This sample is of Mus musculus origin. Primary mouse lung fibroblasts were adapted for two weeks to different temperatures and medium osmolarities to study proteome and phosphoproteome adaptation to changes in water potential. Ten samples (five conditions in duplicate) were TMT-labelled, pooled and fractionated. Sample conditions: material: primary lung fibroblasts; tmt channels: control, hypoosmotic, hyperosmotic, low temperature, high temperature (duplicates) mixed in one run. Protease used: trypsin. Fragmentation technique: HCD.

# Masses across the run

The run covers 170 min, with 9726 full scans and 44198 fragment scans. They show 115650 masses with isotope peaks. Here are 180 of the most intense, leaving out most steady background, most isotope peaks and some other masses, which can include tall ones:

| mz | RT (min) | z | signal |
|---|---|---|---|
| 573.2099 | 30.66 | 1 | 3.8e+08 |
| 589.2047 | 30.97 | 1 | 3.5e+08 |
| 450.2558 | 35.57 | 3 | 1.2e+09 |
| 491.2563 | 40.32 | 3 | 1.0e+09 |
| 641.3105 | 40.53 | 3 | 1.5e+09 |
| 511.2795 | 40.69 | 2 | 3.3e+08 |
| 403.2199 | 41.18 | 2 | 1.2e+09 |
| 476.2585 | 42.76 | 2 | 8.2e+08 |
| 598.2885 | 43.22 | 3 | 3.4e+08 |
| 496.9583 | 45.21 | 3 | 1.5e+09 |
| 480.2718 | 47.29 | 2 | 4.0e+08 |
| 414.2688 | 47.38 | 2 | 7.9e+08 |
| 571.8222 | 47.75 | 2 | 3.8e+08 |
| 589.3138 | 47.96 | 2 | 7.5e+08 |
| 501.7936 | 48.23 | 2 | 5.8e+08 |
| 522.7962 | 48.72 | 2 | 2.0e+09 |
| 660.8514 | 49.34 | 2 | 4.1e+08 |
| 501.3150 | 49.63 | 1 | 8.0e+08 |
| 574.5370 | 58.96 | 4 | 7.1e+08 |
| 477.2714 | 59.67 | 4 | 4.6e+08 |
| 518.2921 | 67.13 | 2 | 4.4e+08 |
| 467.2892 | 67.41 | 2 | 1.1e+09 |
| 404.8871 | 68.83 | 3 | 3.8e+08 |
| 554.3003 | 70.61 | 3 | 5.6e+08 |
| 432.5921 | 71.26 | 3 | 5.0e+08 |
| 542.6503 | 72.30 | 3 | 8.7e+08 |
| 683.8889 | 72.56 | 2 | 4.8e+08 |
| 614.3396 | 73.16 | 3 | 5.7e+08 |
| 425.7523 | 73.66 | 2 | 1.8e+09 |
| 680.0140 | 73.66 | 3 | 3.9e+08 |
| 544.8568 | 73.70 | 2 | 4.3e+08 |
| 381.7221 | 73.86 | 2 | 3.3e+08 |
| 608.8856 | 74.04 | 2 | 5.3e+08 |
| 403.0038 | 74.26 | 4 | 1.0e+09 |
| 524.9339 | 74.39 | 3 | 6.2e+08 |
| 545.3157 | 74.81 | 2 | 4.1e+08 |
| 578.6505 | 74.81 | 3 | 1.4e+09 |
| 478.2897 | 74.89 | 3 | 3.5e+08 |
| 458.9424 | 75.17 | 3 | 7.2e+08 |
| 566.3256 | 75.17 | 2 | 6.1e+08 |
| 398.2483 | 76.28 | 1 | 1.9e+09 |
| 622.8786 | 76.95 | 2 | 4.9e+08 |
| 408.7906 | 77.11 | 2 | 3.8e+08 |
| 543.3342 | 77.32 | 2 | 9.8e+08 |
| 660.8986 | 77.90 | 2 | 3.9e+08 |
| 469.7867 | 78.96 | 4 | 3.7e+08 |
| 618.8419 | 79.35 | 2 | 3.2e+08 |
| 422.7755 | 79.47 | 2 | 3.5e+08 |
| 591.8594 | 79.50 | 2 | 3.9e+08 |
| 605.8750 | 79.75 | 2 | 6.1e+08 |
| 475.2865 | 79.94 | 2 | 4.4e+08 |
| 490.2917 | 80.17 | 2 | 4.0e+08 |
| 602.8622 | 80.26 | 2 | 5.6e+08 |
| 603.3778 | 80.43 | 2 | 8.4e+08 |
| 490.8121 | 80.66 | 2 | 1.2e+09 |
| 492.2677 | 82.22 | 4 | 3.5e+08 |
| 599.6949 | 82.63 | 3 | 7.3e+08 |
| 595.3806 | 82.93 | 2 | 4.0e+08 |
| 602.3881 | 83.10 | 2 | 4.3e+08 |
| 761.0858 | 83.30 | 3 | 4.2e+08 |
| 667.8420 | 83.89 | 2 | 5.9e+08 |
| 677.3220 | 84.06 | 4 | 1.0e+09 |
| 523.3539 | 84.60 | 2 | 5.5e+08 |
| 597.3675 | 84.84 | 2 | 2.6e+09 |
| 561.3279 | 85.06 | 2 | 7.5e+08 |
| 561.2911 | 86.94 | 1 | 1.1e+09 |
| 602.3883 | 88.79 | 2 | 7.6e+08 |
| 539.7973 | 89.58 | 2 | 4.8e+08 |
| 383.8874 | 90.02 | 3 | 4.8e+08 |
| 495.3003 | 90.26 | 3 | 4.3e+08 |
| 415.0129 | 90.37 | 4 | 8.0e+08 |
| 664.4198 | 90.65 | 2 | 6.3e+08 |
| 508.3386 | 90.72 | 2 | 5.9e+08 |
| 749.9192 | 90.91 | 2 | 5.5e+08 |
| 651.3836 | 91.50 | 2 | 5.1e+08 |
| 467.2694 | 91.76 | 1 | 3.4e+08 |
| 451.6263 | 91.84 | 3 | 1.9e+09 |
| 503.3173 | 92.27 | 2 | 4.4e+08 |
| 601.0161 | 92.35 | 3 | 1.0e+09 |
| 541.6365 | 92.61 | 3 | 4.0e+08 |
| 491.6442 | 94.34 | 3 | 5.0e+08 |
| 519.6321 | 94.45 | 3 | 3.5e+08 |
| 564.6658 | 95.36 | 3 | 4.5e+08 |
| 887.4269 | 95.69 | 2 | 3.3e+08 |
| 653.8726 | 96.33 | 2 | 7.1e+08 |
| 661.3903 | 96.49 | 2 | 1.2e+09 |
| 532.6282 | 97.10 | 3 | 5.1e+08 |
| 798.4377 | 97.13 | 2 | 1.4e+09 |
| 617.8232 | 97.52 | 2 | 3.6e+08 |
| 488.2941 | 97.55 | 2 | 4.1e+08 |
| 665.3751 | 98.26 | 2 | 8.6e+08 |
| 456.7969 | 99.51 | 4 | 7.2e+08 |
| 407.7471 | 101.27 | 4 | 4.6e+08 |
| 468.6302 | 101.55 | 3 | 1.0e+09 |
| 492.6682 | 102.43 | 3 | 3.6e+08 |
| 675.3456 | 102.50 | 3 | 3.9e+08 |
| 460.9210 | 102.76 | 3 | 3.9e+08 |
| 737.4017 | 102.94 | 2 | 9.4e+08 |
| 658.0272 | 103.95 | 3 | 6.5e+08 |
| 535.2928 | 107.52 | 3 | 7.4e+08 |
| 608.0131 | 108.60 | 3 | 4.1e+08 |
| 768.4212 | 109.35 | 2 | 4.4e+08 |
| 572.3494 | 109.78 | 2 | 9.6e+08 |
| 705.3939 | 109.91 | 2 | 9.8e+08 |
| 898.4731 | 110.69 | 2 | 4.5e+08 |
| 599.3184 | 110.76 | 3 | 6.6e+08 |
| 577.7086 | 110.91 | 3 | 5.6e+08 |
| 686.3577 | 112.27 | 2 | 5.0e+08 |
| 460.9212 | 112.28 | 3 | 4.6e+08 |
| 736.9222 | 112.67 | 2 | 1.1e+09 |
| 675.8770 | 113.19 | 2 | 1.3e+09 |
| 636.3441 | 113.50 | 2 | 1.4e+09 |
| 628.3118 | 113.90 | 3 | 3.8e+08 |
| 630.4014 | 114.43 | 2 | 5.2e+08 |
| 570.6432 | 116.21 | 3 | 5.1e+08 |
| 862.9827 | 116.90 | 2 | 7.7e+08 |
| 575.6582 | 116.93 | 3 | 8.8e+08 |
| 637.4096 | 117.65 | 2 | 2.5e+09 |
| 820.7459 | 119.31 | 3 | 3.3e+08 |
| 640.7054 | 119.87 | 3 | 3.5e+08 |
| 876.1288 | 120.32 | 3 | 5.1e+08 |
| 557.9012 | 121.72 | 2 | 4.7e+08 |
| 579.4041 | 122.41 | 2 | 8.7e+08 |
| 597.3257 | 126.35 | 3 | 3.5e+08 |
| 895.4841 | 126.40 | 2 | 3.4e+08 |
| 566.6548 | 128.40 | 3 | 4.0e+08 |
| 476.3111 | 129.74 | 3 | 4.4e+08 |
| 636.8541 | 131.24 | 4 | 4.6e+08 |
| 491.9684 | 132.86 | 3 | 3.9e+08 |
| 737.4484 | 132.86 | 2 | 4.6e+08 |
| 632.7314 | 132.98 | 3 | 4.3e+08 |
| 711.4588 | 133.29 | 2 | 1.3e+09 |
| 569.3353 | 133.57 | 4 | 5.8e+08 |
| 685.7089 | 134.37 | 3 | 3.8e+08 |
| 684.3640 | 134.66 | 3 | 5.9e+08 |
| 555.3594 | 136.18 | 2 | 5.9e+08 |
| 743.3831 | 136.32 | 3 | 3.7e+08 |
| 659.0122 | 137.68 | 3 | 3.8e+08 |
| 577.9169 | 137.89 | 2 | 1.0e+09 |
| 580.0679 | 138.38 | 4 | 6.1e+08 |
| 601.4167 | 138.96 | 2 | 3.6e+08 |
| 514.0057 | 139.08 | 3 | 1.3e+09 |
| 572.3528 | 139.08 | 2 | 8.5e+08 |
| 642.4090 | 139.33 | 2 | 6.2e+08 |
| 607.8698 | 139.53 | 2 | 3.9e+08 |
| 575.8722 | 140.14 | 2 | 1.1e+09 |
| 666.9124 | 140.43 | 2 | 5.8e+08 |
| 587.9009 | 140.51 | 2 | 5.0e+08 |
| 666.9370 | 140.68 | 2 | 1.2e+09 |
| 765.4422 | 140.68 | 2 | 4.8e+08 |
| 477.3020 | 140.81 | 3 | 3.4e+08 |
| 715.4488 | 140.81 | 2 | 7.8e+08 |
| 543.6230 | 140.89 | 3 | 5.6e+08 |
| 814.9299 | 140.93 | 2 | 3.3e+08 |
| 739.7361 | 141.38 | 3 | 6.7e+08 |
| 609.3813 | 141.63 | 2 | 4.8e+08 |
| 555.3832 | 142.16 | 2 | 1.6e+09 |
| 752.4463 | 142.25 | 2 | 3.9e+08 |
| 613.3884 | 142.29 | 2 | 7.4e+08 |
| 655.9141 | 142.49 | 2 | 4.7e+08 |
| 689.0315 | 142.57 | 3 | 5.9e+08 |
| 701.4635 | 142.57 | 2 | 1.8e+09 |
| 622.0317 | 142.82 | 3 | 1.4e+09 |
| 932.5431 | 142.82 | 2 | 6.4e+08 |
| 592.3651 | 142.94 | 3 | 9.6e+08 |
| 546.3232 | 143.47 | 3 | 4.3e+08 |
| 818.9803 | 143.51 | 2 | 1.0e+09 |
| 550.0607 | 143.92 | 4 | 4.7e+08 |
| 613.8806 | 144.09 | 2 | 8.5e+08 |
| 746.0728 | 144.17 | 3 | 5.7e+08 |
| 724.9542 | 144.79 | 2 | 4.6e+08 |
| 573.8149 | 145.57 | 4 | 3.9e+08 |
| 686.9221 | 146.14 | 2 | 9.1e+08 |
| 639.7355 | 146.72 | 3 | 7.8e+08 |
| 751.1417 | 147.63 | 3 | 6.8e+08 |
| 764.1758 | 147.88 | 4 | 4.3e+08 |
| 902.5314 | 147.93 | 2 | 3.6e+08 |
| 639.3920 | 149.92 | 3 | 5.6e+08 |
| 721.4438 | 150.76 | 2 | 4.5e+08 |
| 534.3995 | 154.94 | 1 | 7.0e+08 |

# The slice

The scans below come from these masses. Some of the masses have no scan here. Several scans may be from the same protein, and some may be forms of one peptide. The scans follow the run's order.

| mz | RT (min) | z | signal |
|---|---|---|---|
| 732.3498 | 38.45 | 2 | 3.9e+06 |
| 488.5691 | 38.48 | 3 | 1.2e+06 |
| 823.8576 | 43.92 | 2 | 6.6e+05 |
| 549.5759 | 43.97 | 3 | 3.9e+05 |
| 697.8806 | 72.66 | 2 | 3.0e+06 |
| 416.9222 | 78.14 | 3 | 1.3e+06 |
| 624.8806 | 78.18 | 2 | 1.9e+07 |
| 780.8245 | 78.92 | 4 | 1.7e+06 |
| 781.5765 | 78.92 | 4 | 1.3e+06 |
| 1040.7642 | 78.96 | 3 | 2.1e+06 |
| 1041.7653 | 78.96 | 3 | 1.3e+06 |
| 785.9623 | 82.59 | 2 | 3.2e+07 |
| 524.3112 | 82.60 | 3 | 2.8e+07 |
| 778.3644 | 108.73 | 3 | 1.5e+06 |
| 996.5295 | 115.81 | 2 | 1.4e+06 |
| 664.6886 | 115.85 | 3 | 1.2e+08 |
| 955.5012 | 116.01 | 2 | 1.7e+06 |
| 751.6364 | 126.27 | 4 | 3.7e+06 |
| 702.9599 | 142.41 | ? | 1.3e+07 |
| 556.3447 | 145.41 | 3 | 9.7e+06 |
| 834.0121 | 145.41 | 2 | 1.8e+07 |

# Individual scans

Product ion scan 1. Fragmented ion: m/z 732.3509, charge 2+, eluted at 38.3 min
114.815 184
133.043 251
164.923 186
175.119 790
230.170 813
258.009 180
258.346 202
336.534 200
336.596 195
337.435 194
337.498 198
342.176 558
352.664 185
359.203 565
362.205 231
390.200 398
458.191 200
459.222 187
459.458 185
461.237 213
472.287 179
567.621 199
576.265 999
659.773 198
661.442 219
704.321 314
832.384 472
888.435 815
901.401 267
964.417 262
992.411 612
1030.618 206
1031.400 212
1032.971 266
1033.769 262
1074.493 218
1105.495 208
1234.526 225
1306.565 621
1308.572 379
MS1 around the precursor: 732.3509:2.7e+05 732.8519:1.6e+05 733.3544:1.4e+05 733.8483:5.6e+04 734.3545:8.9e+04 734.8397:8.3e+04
Top hit: [TMT6plex]-C[Carbamidomethyl]ADQQC[Carbamidomethyl]IPSR (99%)
From: Low-density lipoprotein receptor-related protein 2 (Lrp2, A2ARV4)
Matched peaks: 175.119 = y1 | 359.203 = y3 | 472.287 = y4 | 888.435 = y7 | 1074.493 = y9 | 390.200 = b1 | 461.237 = b2 | 576.265 = b3 | 704.321 = b4 | 832.384 = b5 | 992.411 = b6 | 1105.495 = b7 | 342.176 = y3-NH3 | 362.205 = a1 | 964.417 = a6 | 133.043 = Imm-C(cam) | 230.170 = intact tag

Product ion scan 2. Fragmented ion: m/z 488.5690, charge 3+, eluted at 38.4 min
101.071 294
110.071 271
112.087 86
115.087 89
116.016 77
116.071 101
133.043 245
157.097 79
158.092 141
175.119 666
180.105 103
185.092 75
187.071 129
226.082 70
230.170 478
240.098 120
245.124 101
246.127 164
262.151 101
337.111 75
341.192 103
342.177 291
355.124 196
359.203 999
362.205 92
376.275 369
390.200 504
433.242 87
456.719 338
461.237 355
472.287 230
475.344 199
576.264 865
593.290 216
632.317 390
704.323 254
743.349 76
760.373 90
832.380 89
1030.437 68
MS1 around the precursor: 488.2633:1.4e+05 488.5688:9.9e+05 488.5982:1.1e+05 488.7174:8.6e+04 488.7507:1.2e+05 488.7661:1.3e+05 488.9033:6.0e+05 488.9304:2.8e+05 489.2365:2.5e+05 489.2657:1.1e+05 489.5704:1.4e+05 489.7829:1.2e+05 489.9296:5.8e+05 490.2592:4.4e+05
The same neutral mass as scan 1, at another charge and at about the same time. Recurring here: that scan's b1, b2, b3, b4, b5, y1, y3 and y4.
Top hit: [TMT6plex]-C[Carbamidomethyl]ADQQC[Carbamidomethyl]IPSR (99%)
From: Low-density lipoprotein receptor-related protein 2 (Lrp2, A2ARV4)
Matched peaks: 175.119 = y1 | 262.151 = y2 | 359.203 = y3 | 180.105 = y3(2+) | 472.287 = y4 | 632.317 = y5 | 760.373 = y6 | 390.200 = b1 | 461.237 = b2 | 576.264 = b3 | 704.323 = b4 | 832.380 = b5 | 158.092 = y1-NH3 | 245.124 = y2-NH3 | 341.192 = y3-H2O | 342.177 = y3-NH3 | 743.349 = y6-NH3 | 362.205 = a1 | 433.242 = a2 | 157.097 = PS-CO internal | 185.092 = PS internal | 187.071 = AD internal | 101.071 = Imm-Q | 112.087 = Imm-R-NH3 | 133.043 = Imm-C(cam) | 230.170 = intact tag

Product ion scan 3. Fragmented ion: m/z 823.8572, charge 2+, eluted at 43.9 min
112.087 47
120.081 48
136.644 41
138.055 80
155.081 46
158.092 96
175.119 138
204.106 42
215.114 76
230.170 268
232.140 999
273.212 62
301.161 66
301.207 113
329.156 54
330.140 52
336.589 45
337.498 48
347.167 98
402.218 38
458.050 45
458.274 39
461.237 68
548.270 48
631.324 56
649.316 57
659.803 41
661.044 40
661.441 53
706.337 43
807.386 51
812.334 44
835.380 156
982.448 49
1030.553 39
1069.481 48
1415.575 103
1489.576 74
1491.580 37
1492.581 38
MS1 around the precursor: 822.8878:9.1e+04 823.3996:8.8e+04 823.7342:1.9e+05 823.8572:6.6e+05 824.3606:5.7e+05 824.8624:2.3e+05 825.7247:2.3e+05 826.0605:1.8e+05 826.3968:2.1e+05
Top hit: [TMT6plex]-AC[Carbamidomethyl]STGEFSC[Carbamidomethyl]AN[Deamidated]GR (99%)
From: Low-density lipoprotein receptor-related protein 2 (Lrp2, A2ARV4)
Matched peaks: 175.119 = y1 | 232.140 = y2 | 347.167 = y3 | 812.334 = y7 | 301.207 = b1 | 461.237 = b2 | 548.270 = b3 | 649.316 = b4 | 706.337 = b5 | 835.380 = b6 | 982.448 = b7 | 1069.481 = b8 | 1415.575 = b11 | 158.092 = y1-NH3 | 215.114 = y2-NH3 | 329.156 = y3-H2O | 330.140 = y3-NH3 | 273.212 = a1 | 807.386 = a6 | 112.087 = Imm-R-NH3 | 120.081 = Imm-F | 230.170 = intact tag

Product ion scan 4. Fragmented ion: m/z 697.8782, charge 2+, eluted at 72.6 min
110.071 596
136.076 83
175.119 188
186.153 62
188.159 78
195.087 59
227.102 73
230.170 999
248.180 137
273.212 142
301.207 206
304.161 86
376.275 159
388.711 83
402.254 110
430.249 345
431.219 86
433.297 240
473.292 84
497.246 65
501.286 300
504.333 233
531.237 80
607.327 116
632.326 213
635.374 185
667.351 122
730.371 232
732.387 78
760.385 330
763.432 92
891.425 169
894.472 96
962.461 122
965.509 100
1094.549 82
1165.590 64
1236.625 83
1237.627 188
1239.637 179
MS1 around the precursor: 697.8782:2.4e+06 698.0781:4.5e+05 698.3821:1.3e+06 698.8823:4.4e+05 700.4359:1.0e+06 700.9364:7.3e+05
Top hit: [TMT6plex]-AEAMQMAGK[TMT6plex] (99%)
From: Dihydroxyacetone phosphate acyltransferase (Gnpat, P98192)
Matched peaks: 376.275 = y1 | 433.297 = y2 | 504.333 = y3 | 635.374 = y4 | 763.432 = y5 | 894.472 = y6 | 965.509 = y7 | 1094.549 = y8 | 301.207 = b1 | 430.249 = b2 | 501.286 = b3 | 632.326 = b4 | 760.385 = b5 | 891.425 = b6 | 962.461 = b7 | 273.212 = a1 | 402.254 = a2 | 473.292 = a3 | 732.387 = a5 | 230.170 = intact tag

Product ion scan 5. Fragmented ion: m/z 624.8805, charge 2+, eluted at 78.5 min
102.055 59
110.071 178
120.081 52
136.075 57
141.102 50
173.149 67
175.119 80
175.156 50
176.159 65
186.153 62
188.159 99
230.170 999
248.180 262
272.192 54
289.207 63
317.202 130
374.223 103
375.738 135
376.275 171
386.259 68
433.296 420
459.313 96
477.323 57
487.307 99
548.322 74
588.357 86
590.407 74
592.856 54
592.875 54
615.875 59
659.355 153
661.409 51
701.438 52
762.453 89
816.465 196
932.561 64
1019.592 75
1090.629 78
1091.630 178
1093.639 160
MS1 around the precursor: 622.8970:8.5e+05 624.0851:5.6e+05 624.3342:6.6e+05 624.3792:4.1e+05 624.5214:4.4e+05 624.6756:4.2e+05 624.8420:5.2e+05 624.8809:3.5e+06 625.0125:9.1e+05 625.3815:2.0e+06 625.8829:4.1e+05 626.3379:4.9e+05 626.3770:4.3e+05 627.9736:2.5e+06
Top hit: [TMT6plex]-SGITLDGK[TMT6plex] (99%)
From: Monofunctional C1-tetrahydrofolate synthase, mitochondrial (Mthfd1l, Q3V3R1)
Matched peaks: 376.275 = y1 | 433.296 = y2 | 548.322 = y3 | 661.409 = y4 | 762.453 = y5 | 932.561 = y7 | 317.202 = b1 | 374.223 = b2 | 487.307 = b3 | 588.357 = b4 | 701.438 = b5 | 816.465 = b6 | 289.207 = a1 | 459.313 = a3 | 615.875 = prec-H2O(2+) | 230.170 = intact tag

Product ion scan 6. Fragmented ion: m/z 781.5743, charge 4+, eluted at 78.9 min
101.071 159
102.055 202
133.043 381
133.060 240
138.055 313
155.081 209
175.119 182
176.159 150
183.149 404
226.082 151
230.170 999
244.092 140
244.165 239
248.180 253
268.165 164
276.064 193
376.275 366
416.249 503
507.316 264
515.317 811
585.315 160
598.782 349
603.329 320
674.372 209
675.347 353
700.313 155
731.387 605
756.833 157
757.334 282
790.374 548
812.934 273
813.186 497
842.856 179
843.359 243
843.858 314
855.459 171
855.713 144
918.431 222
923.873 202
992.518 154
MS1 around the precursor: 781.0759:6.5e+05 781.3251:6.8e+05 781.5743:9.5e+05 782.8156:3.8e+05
Top hit: [TMT6plex]-WVC[Carbamidomethyl]DQENDC[Carbamidomethyl]GDNSDERDC[Carbamidomethyl]EMK[TMT6plex] at M+3 (70%); else [TMT6plex]-WVC[Carbamidomethyl]DQEN[Deamidated]DC[Carbamidomethyl]GDNSDERDC[Carbamidomethyl]EMK[TMT6plex] at M+2 (25%)
From: Low-density lipoprotein receptor-related protein 2 (Lrp2, A2ARV4)
Matched peaks, taking the likeliest candidate: 376.275 = y1 | 507.316 = y2 | 598.782 = y7(2+) | 756.833 = y10(2+) | 842.856 = y12(2+) | 416.249 = b1 | 515.317 = b2 | 675.347 = b3 | 790.374 = b4 | 918.431 = b5 | 101.071 = Imm-Q | 102.055 = Imm-E | 133.043 = Imm-C(cam) | 230.170 = intact tag | 757.334 = y10(2+)+i | 843.359 = y12(2+)+i | 843.858 = y12(2+)+2i

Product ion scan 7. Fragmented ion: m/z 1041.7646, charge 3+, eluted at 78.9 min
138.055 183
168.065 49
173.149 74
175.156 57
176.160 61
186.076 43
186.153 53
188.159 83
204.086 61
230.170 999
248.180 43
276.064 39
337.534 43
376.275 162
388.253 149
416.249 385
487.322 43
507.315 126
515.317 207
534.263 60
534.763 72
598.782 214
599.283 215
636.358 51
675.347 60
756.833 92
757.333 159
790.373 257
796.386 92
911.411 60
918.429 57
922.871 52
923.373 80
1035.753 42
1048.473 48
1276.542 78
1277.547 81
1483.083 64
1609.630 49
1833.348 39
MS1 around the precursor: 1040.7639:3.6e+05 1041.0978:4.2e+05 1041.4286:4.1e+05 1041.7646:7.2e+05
Top hit: [TMT6plex]-WVC[Carbamidomethyl]DQENDC[Carbamidomethyl]GDNSDERDC[Carbamidomethyl]EMK[TMT6plex] at M+3 (95%)
From: Low-density lipoprotein receptor-related protein 2 (Lrp2, A2ARV4)
Matched peaks: 376.275 = y1 | 507.315 = y2 | 636.358 = y3 | 796.386 = y4 | 911.411 = y5 | 534.263 = y6(2+) | 598.782 = y7(2+) | 756.833 = y10(2+) | 922.871 = y13(2+) | 416.249 = b1 | 515.317 = b2 | 675.347 = b3 | 790.373 = b4 | 918.429 = b5 | 1276.542 = b8 | 388.253 = a1 | 487.322 = a2 | 276.064 = C[Carbamidomethyl]D internal | 230.170 = intact tag | 534.763 = y6(2+)+i | 599.283 = y7(2+)+i | 757.333 = y10(2+)+i | 923.373 = y13(2+)+i | 1277.547 = b8+i

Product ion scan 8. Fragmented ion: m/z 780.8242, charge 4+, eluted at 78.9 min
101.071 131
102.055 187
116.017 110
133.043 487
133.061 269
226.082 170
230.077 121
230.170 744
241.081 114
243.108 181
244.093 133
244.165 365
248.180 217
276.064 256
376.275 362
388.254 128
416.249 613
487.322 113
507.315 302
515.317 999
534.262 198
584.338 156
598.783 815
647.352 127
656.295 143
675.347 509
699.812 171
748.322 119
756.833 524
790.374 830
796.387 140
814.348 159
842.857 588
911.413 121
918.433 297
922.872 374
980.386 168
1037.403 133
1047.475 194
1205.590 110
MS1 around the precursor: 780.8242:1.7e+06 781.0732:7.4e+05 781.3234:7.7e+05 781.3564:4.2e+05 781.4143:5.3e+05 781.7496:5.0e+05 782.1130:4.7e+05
Top hit: [TMT6plex]-WVC[Carbamidomethyl]DQENDC[Carbamidomethyl]GDNSDERDC[Carbamidomethyl]EMK[TMT6plex] (99%)
From: Low-density lipoprotein receptor-related protein 2 (Lrp2, A2ARV4)
Matched peaks: 376.275 = y1 | 507.315 = y2 | 796.387 = y4 | 911.413 = y5 | 534.262 = y6(2+) | 598.783 = y7(2+) | 656.295 = y8(2+) | 699.812 = y9(2+) | 756.833 = y10(2+) | 814.348 = y11(2+) | 842.857 = y12(2+) | 922.872 = y13(2+) | 980.386 = y14(2+) | 1037.403 = y15(2+) | 416.249 = b1 | 515.317 = b2 | 675.347 = b3 | 790.374 = b4 | 918.433 = b5 | 1047.475 = b6 | 748.322 = y10-NH3(2+) | 388.254 = a1 | 487.322 = a2 | 647.352 = a3 | 230.077 = ND internal | 244.093 = DQ internal | 276.064 = C[Carbamidomethyl]D internal | 101.071 = Imm-Q | 102.055 = Imm-E | 133.043 = Imm-C(cam) | 230.170 = intact tag

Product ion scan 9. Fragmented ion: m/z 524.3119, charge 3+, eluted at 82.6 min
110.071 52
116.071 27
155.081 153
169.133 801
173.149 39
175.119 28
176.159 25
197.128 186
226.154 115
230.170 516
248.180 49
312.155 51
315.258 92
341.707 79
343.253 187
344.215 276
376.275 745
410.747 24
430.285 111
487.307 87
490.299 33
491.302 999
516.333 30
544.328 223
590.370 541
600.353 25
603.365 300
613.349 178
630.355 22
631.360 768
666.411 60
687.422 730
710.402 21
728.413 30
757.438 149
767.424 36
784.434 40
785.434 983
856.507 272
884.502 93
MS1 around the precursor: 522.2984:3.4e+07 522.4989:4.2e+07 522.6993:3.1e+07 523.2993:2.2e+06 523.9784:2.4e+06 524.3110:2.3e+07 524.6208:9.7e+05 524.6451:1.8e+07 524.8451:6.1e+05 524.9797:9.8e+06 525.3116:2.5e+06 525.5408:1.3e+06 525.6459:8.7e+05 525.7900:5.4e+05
Top hit: [TMT6plex]-LSGGSPGVPVDK[TMT6plex] (99%)
From: Monofunctional C1-tetrahydrofolate synthase, mitochondrial (Mthfd1l, Q3V3R1)
Matched peaks: 376.275 = y1 | 491.302 = y2 | 590.370 = y3 | 687.422 = y4 | 344.215 = y4(2+) | 343.253 = b1 | 430.285 = b2 | 487.307 = b3 | 544.328 = b4 | 631.360 = b5 | 728.413 = b6 | 785.434 = b7 | 884.502 = b8 | 613.349 = b5-H2O | 710.402 = b6-H2O | 767.424 = b7-H2O | 315.258 = a1 | 516.333 = a4 | 603.365 = a5 | 757.438 = a7 | 856.507 = a8 | 155.081 = PG internal | 169.133 = VP-CO internal | 197.128 = VP internal | 312.155 = PVD internal | 230.170 = intact tag

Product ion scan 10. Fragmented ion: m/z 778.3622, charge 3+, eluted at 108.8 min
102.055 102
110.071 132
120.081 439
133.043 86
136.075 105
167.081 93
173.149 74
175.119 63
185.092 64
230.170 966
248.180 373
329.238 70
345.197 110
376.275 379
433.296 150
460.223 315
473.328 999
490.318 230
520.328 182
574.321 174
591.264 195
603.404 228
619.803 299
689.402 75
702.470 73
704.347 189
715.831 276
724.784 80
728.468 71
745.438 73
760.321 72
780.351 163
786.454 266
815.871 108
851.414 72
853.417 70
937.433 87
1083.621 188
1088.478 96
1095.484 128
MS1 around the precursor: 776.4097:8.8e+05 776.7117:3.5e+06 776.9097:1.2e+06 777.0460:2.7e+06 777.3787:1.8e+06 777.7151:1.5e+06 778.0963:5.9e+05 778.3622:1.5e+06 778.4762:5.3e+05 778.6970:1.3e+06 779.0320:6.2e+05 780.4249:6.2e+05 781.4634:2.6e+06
Top hit: unknown

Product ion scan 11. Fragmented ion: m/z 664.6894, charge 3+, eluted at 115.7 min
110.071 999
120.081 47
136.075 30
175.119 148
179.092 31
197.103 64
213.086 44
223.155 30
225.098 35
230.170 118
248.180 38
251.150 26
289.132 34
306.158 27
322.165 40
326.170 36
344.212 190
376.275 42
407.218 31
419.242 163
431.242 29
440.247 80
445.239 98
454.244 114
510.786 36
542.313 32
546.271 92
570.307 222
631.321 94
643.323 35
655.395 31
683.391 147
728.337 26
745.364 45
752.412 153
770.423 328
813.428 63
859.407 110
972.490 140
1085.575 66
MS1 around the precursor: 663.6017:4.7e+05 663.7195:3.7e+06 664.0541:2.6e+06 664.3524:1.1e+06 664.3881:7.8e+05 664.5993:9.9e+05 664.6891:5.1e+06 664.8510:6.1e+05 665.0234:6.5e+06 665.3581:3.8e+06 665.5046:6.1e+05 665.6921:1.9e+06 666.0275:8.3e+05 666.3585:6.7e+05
Top hit: [TMT6plex]-NPEISHLLNNPDIMR (99%)
From: Ubiquilin-2 (Ubqln2, Q9QZM0)
Matched peaks: 175.119 = y1 | 306.158 = y2 | 419.242 = y3 | 631.321 = y5 | 745.364 = y6 | 859.407 = y7 | 972.490 = y8 | 1085.575 = y9 | 344.212 = b1 | 570.307 = b3 | 683.391 = b4 | 770.423 = b5 | 454.244 = b6(2+) | 510.786 = b7(2+) | 289.132 = y2-NH3 | 728.337 = y6-NH3 | 752.412 = b5-H2O | 445.239 = b6-H2O(2+) | 542.313 = a3 | 655.395 = a4 | 197.103 = SH-CO internal | 213.086 = PD internal | 223.155 = HL-CO internal | 225.098 = SH internal | 251.150 = HL internal | 326.170 = PDI internal | 110.071 = Imm-H | 230.170 = intact tag

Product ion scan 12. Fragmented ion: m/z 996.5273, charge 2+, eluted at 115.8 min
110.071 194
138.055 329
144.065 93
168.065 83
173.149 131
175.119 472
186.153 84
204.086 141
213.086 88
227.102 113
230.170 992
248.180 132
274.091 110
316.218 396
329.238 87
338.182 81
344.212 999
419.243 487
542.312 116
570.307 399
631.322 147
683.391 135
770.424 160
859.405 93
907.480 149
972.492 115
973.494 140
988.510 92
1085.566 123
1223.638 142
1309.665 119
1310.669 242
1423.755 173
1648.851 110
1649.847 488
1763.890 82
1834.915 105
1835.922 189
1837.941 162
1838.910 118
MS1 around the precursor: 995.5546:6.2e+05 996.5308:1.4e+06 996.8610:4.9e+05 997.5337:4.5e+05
The same neutral mass as scan 11, in a different charge state and at about the same time. Recurring here: scan 11's b4, b5, y1, y3, y5, y7, y8 and y9.
Top hit: [TMT6plex]-NPEISHLLNNPDIMR (99%)
From: Ubiquilin-2 (Ubqln2, Q9QZM0)
Matched peaks: 175.119 = y1 | 419.243 = y3 | 631.322 = y5 | 859.405 = y7 | 972.492 = y8 | 1085.566 = y9 | 1309.665 = y11 | 1648.851 = y14 | 344.212 = b1 | 570.307 = b3 | 683.391 = b4 | 770.424 = b5 | 907.480 = b6 | 316.218 = a1 | 542.312 = a3 | 213.086 = PD internal | 227.102 = PE internal | 338.182 = ISH internal | 110.071 = Imm-H | 230.170 = intact tag | 973.494 = y8+i

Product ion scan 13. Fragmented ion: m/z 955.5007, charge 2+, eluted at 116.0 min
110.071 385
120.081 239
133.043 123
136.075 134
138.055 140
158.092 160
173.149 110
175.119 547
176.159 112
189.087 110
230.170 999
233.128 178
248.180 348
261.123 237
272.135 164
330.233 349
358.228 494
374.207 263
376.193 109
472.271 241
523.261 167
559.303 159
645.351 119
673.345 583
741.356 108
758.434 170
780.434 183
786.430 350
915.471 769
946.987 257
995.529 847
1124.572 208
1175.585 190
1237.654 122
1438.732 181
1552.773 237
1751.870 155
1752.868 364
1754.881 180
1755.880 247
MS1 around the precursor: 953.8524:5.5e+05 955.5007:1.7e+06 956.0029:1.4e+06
Top hit: [TMT6plex]-QNSNIEPYLVFSNR (99%)
From: Low-density lipoprotein receptor-related protein 2 (Lrp2, A2ARV4)
Matched peaks: 175.119 = y1 | 376.193 = y3 | 523.261 = y4 | 995.529 = y8 | 1124.572 = y9 | 1237.654 = y10 | 1438.732 = y12 | 1552.773 = y13 | 358.228 = b1 | 472.271 = b2 | 559.303 = b3 | 673.345 = b4 | 786.430 = b5 | 915.471 = b6 | 1175.585 = b8 | 158.092 = y1-NH3 | 272.135 = y2-NH3 | 330.233 = a1 | 645.351 = a4 | 758.434 = a5 | 946.987 = prec-NH3(2+) | 233.128 = PY-CO internal | 261.123 = PY internal | 374.207 = PYL internal | 120.081 = Imm-F | 136.075 = Imm-Y | 230.170 = intact tag

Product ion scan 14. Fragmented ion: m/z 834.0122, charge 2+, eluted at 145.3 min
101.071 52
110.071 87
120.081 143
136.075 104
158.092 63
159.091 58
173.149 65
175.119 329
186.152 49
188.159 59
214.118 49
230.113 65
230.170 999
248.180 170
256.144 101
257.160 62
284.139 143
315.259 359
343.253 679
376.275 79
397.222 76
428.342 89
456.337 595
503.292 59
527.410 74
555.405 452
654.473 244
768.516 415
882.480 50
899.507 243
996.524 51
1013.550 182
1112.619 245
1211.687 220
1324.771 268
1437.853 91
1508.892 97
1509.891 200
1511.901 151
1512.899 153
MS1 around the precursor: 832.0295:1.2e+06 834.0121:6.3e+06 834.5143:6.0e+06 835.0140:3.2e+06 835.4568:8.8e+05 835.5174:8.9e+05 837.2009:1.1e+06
Top hit: [TMT6plex]-LLVVNPWLTQVR (99%)
From: Low-density lipoprotein receptor-related protein 2 (Lrp2, A2ARV4)
Matched peaks: 175.119 = y1 | 503.292 = y4 | 899.507 = y7 | 1013.550 = y8 | 1112.619 = y9 | 1211.687 = y10 | 1324.771 = y11 | 343.253 = b1 | 456.337 = b2 | 555.405 = b3 | 654.473 = b4 | 768.516 = b5 | 158.092 = y1-NH3 | 257.160 = y2-NH3 | 882.480 = y7-NH3 | 996.524 = y8-NH3 | 315.259 = a1 | 428.342 = a2 | 527.410 = a3 | 214.118 = VN internal | 230.113 = TQ internal | 256.144 = PW-CO internal | 284.139 = PW internal | 397.222 = PWL internal | 101.071 = Imm-Q | 159.091 = Imm-W | 230.170 = intact tag

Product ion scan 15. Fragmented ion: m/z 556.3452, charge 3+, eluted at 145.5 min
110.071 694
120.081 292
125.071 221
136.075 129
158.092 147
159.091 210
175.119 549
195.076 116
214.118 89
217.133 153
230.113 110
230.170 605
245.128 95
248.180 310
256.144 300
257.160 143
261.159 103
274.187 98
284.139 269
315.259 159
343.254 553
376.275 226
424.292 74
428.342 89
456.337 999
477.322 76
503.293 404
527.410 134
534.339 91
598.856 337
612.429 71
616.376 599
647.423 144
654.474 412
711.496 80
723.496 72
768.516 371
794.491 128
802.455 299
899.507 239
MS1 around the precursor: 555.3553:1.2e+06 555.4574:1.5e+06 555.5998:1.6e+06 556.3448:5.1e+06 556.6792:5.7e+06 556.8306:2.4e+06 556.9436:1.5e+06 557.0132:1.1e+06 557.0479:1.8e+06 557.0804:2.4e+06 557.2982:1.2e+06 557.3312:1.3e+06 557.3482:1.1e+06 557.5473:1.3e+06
The same neutral mass as scan 14, at another charge and at about the same time. Shared peaks include scan 14's b1, b2, b4, b5, y1, y4 and y7.
Top hit: [TMT6plex]-LLVVNPWLTQVR (99%)
From: Low-density lipoprotein receptor-related protein 2 (Lrp2, A2ARV4)
Matched peaks: 175.119 = y1 | 274.187 = y2 | 503.293 = y4 | 616.376 = y5 | 802.455 = y6 | 899.507 = y7 | 343.254 = b1 | 456.337 = b2 | 654.474 = b4 | 768.516 = b5 | 158.092 = y1-NH3 | 257.160 = y2-NH3 | 315.259 = a1 | 428.342 = a2 | 527.410 = a3 | 214.118 = VN internal | 230.113 = TQ internal | 256.144 = PW-CO internal | 284.139 = PW internal | 159.091 = Imm-W | 230.170 = intact tag

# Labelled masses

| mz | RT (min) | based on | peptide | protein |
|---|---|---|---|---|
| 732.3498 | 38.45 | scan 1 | [TMT6plex]-C[Carbamidomethyl]ADQQC[Carbamidomethyl]IPSR | Lrp2 |
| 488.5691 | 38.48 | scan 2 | [TMT6plex]-C[Carbamidomethyl]ADQQC[Carbamidomethyl]IPSR | Lrp2 |
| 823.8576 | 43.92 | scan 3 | [TMT6plex]-AC[Carbamidomethyl]STGEFSC[Carbamidomethyl]AN[Deamidated]GR | Lrp2 |
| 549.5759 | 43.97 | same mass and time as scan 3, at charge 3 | [TMT6plex]-AC[Carbamidomethyl]STGEFSC[Carbamidomethyl]AN[Deamidated]GR | Lrp2 |
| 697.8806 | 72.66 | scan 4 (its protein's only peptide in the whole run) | [TMT6plex]-AEAMQMAGK[TMT6plex] | Gnpat (rests on one peptide) |
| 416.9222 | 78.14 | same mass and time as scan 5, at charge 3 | [TMT6plex]-SGITLDGK[TMT6plex] | Mthfd1l |
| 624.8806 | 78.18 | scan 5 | [TMT6plex]-SGITLDGK[TMT6plex] | Mthfd1l |
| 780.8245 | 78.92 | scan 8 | [TMT6plex]-WVC[Carbamidomethyl]DQENDC[Carbamidomethyl]GDNSDERDC[Carbamidomethyl]EMK[TMT6plex] | Lrp2 |
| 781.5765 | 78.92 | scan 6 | [TMT6plex]-WVC[Carbamidomethyl]DQENDC[Carbamidomethyl]GDNSDERDC[Carbamidomethyl]EMK[TMT6plex] at M+3 (uncertain) | Lrp2 |
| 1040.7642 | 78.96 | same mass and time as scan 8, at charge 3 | [TMT6plex]-WVC[Carbamidomethyl]DQENDC[Carbamidomethyl]GDNSDERDC[Carbamidomethyl]EMK[TMT6plex] | Lrp2 |
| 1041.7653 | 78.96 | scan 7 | [TMT6plex]-WVC[Carbamidomethyl]DQENDC[Carbamidomethyl]GDNSDERDC[Carbamidomethyl]EMK[TMT6plex] at M+3 | Lrp2 |
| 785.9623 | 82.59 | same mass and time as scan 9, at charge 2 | [TMT6plex]-LSGGSPGVPVDK[TMT6plex] | Mthfd1l |
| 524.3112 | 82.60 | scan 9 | [TMT6plex]-LSGGSPGVPVDK[TMT6plex] | Mthfd1l |
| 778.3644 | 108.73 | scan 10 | unknown | - |
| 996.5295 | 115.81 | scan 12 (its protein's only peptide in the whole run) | [TMT6plex]-NPEISHLLNNPDIMR | Ubqln2 (rests on one peptide) |
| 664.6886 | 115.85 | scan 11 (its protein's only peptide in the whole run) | [TMT6plex]-NPEISHLLNNPDIMR | Ubqln2 (rests on one peptide) |
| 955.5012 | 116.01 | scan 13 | [TMT6plex]-QNSNIEPYLVFSNR | Lrp2 |
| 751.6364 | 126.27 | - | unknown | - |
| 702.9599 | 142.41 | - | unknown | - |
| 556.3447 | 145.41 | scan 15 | [TMT6plex]-LLVVNPWLTQVR | Lrp2 |
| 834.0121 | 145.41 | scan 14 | [TMT6plex]-LLVVNPWLTQVR | Lrp2 |

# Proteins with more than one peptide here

- Scans 1, 2, 3, 6, 7, 8, 13, 14 and 15: 5 peptides of Low-density lipoprotein receptor-related protein 2 (Lrp2, A2ARV4). These scans cover residues 2994-3006, 3195-3208, 3768-3798 and 4310-4321 of its 4660 residues.
- Scans 5 and 9: 2 peptides of Monofunctional C1-tetrahydrofolate synthase, mitochondrial (Mthfd1l, Q3V3R1). These scans cover residues 213-220 and 299-310 of its 977 residues.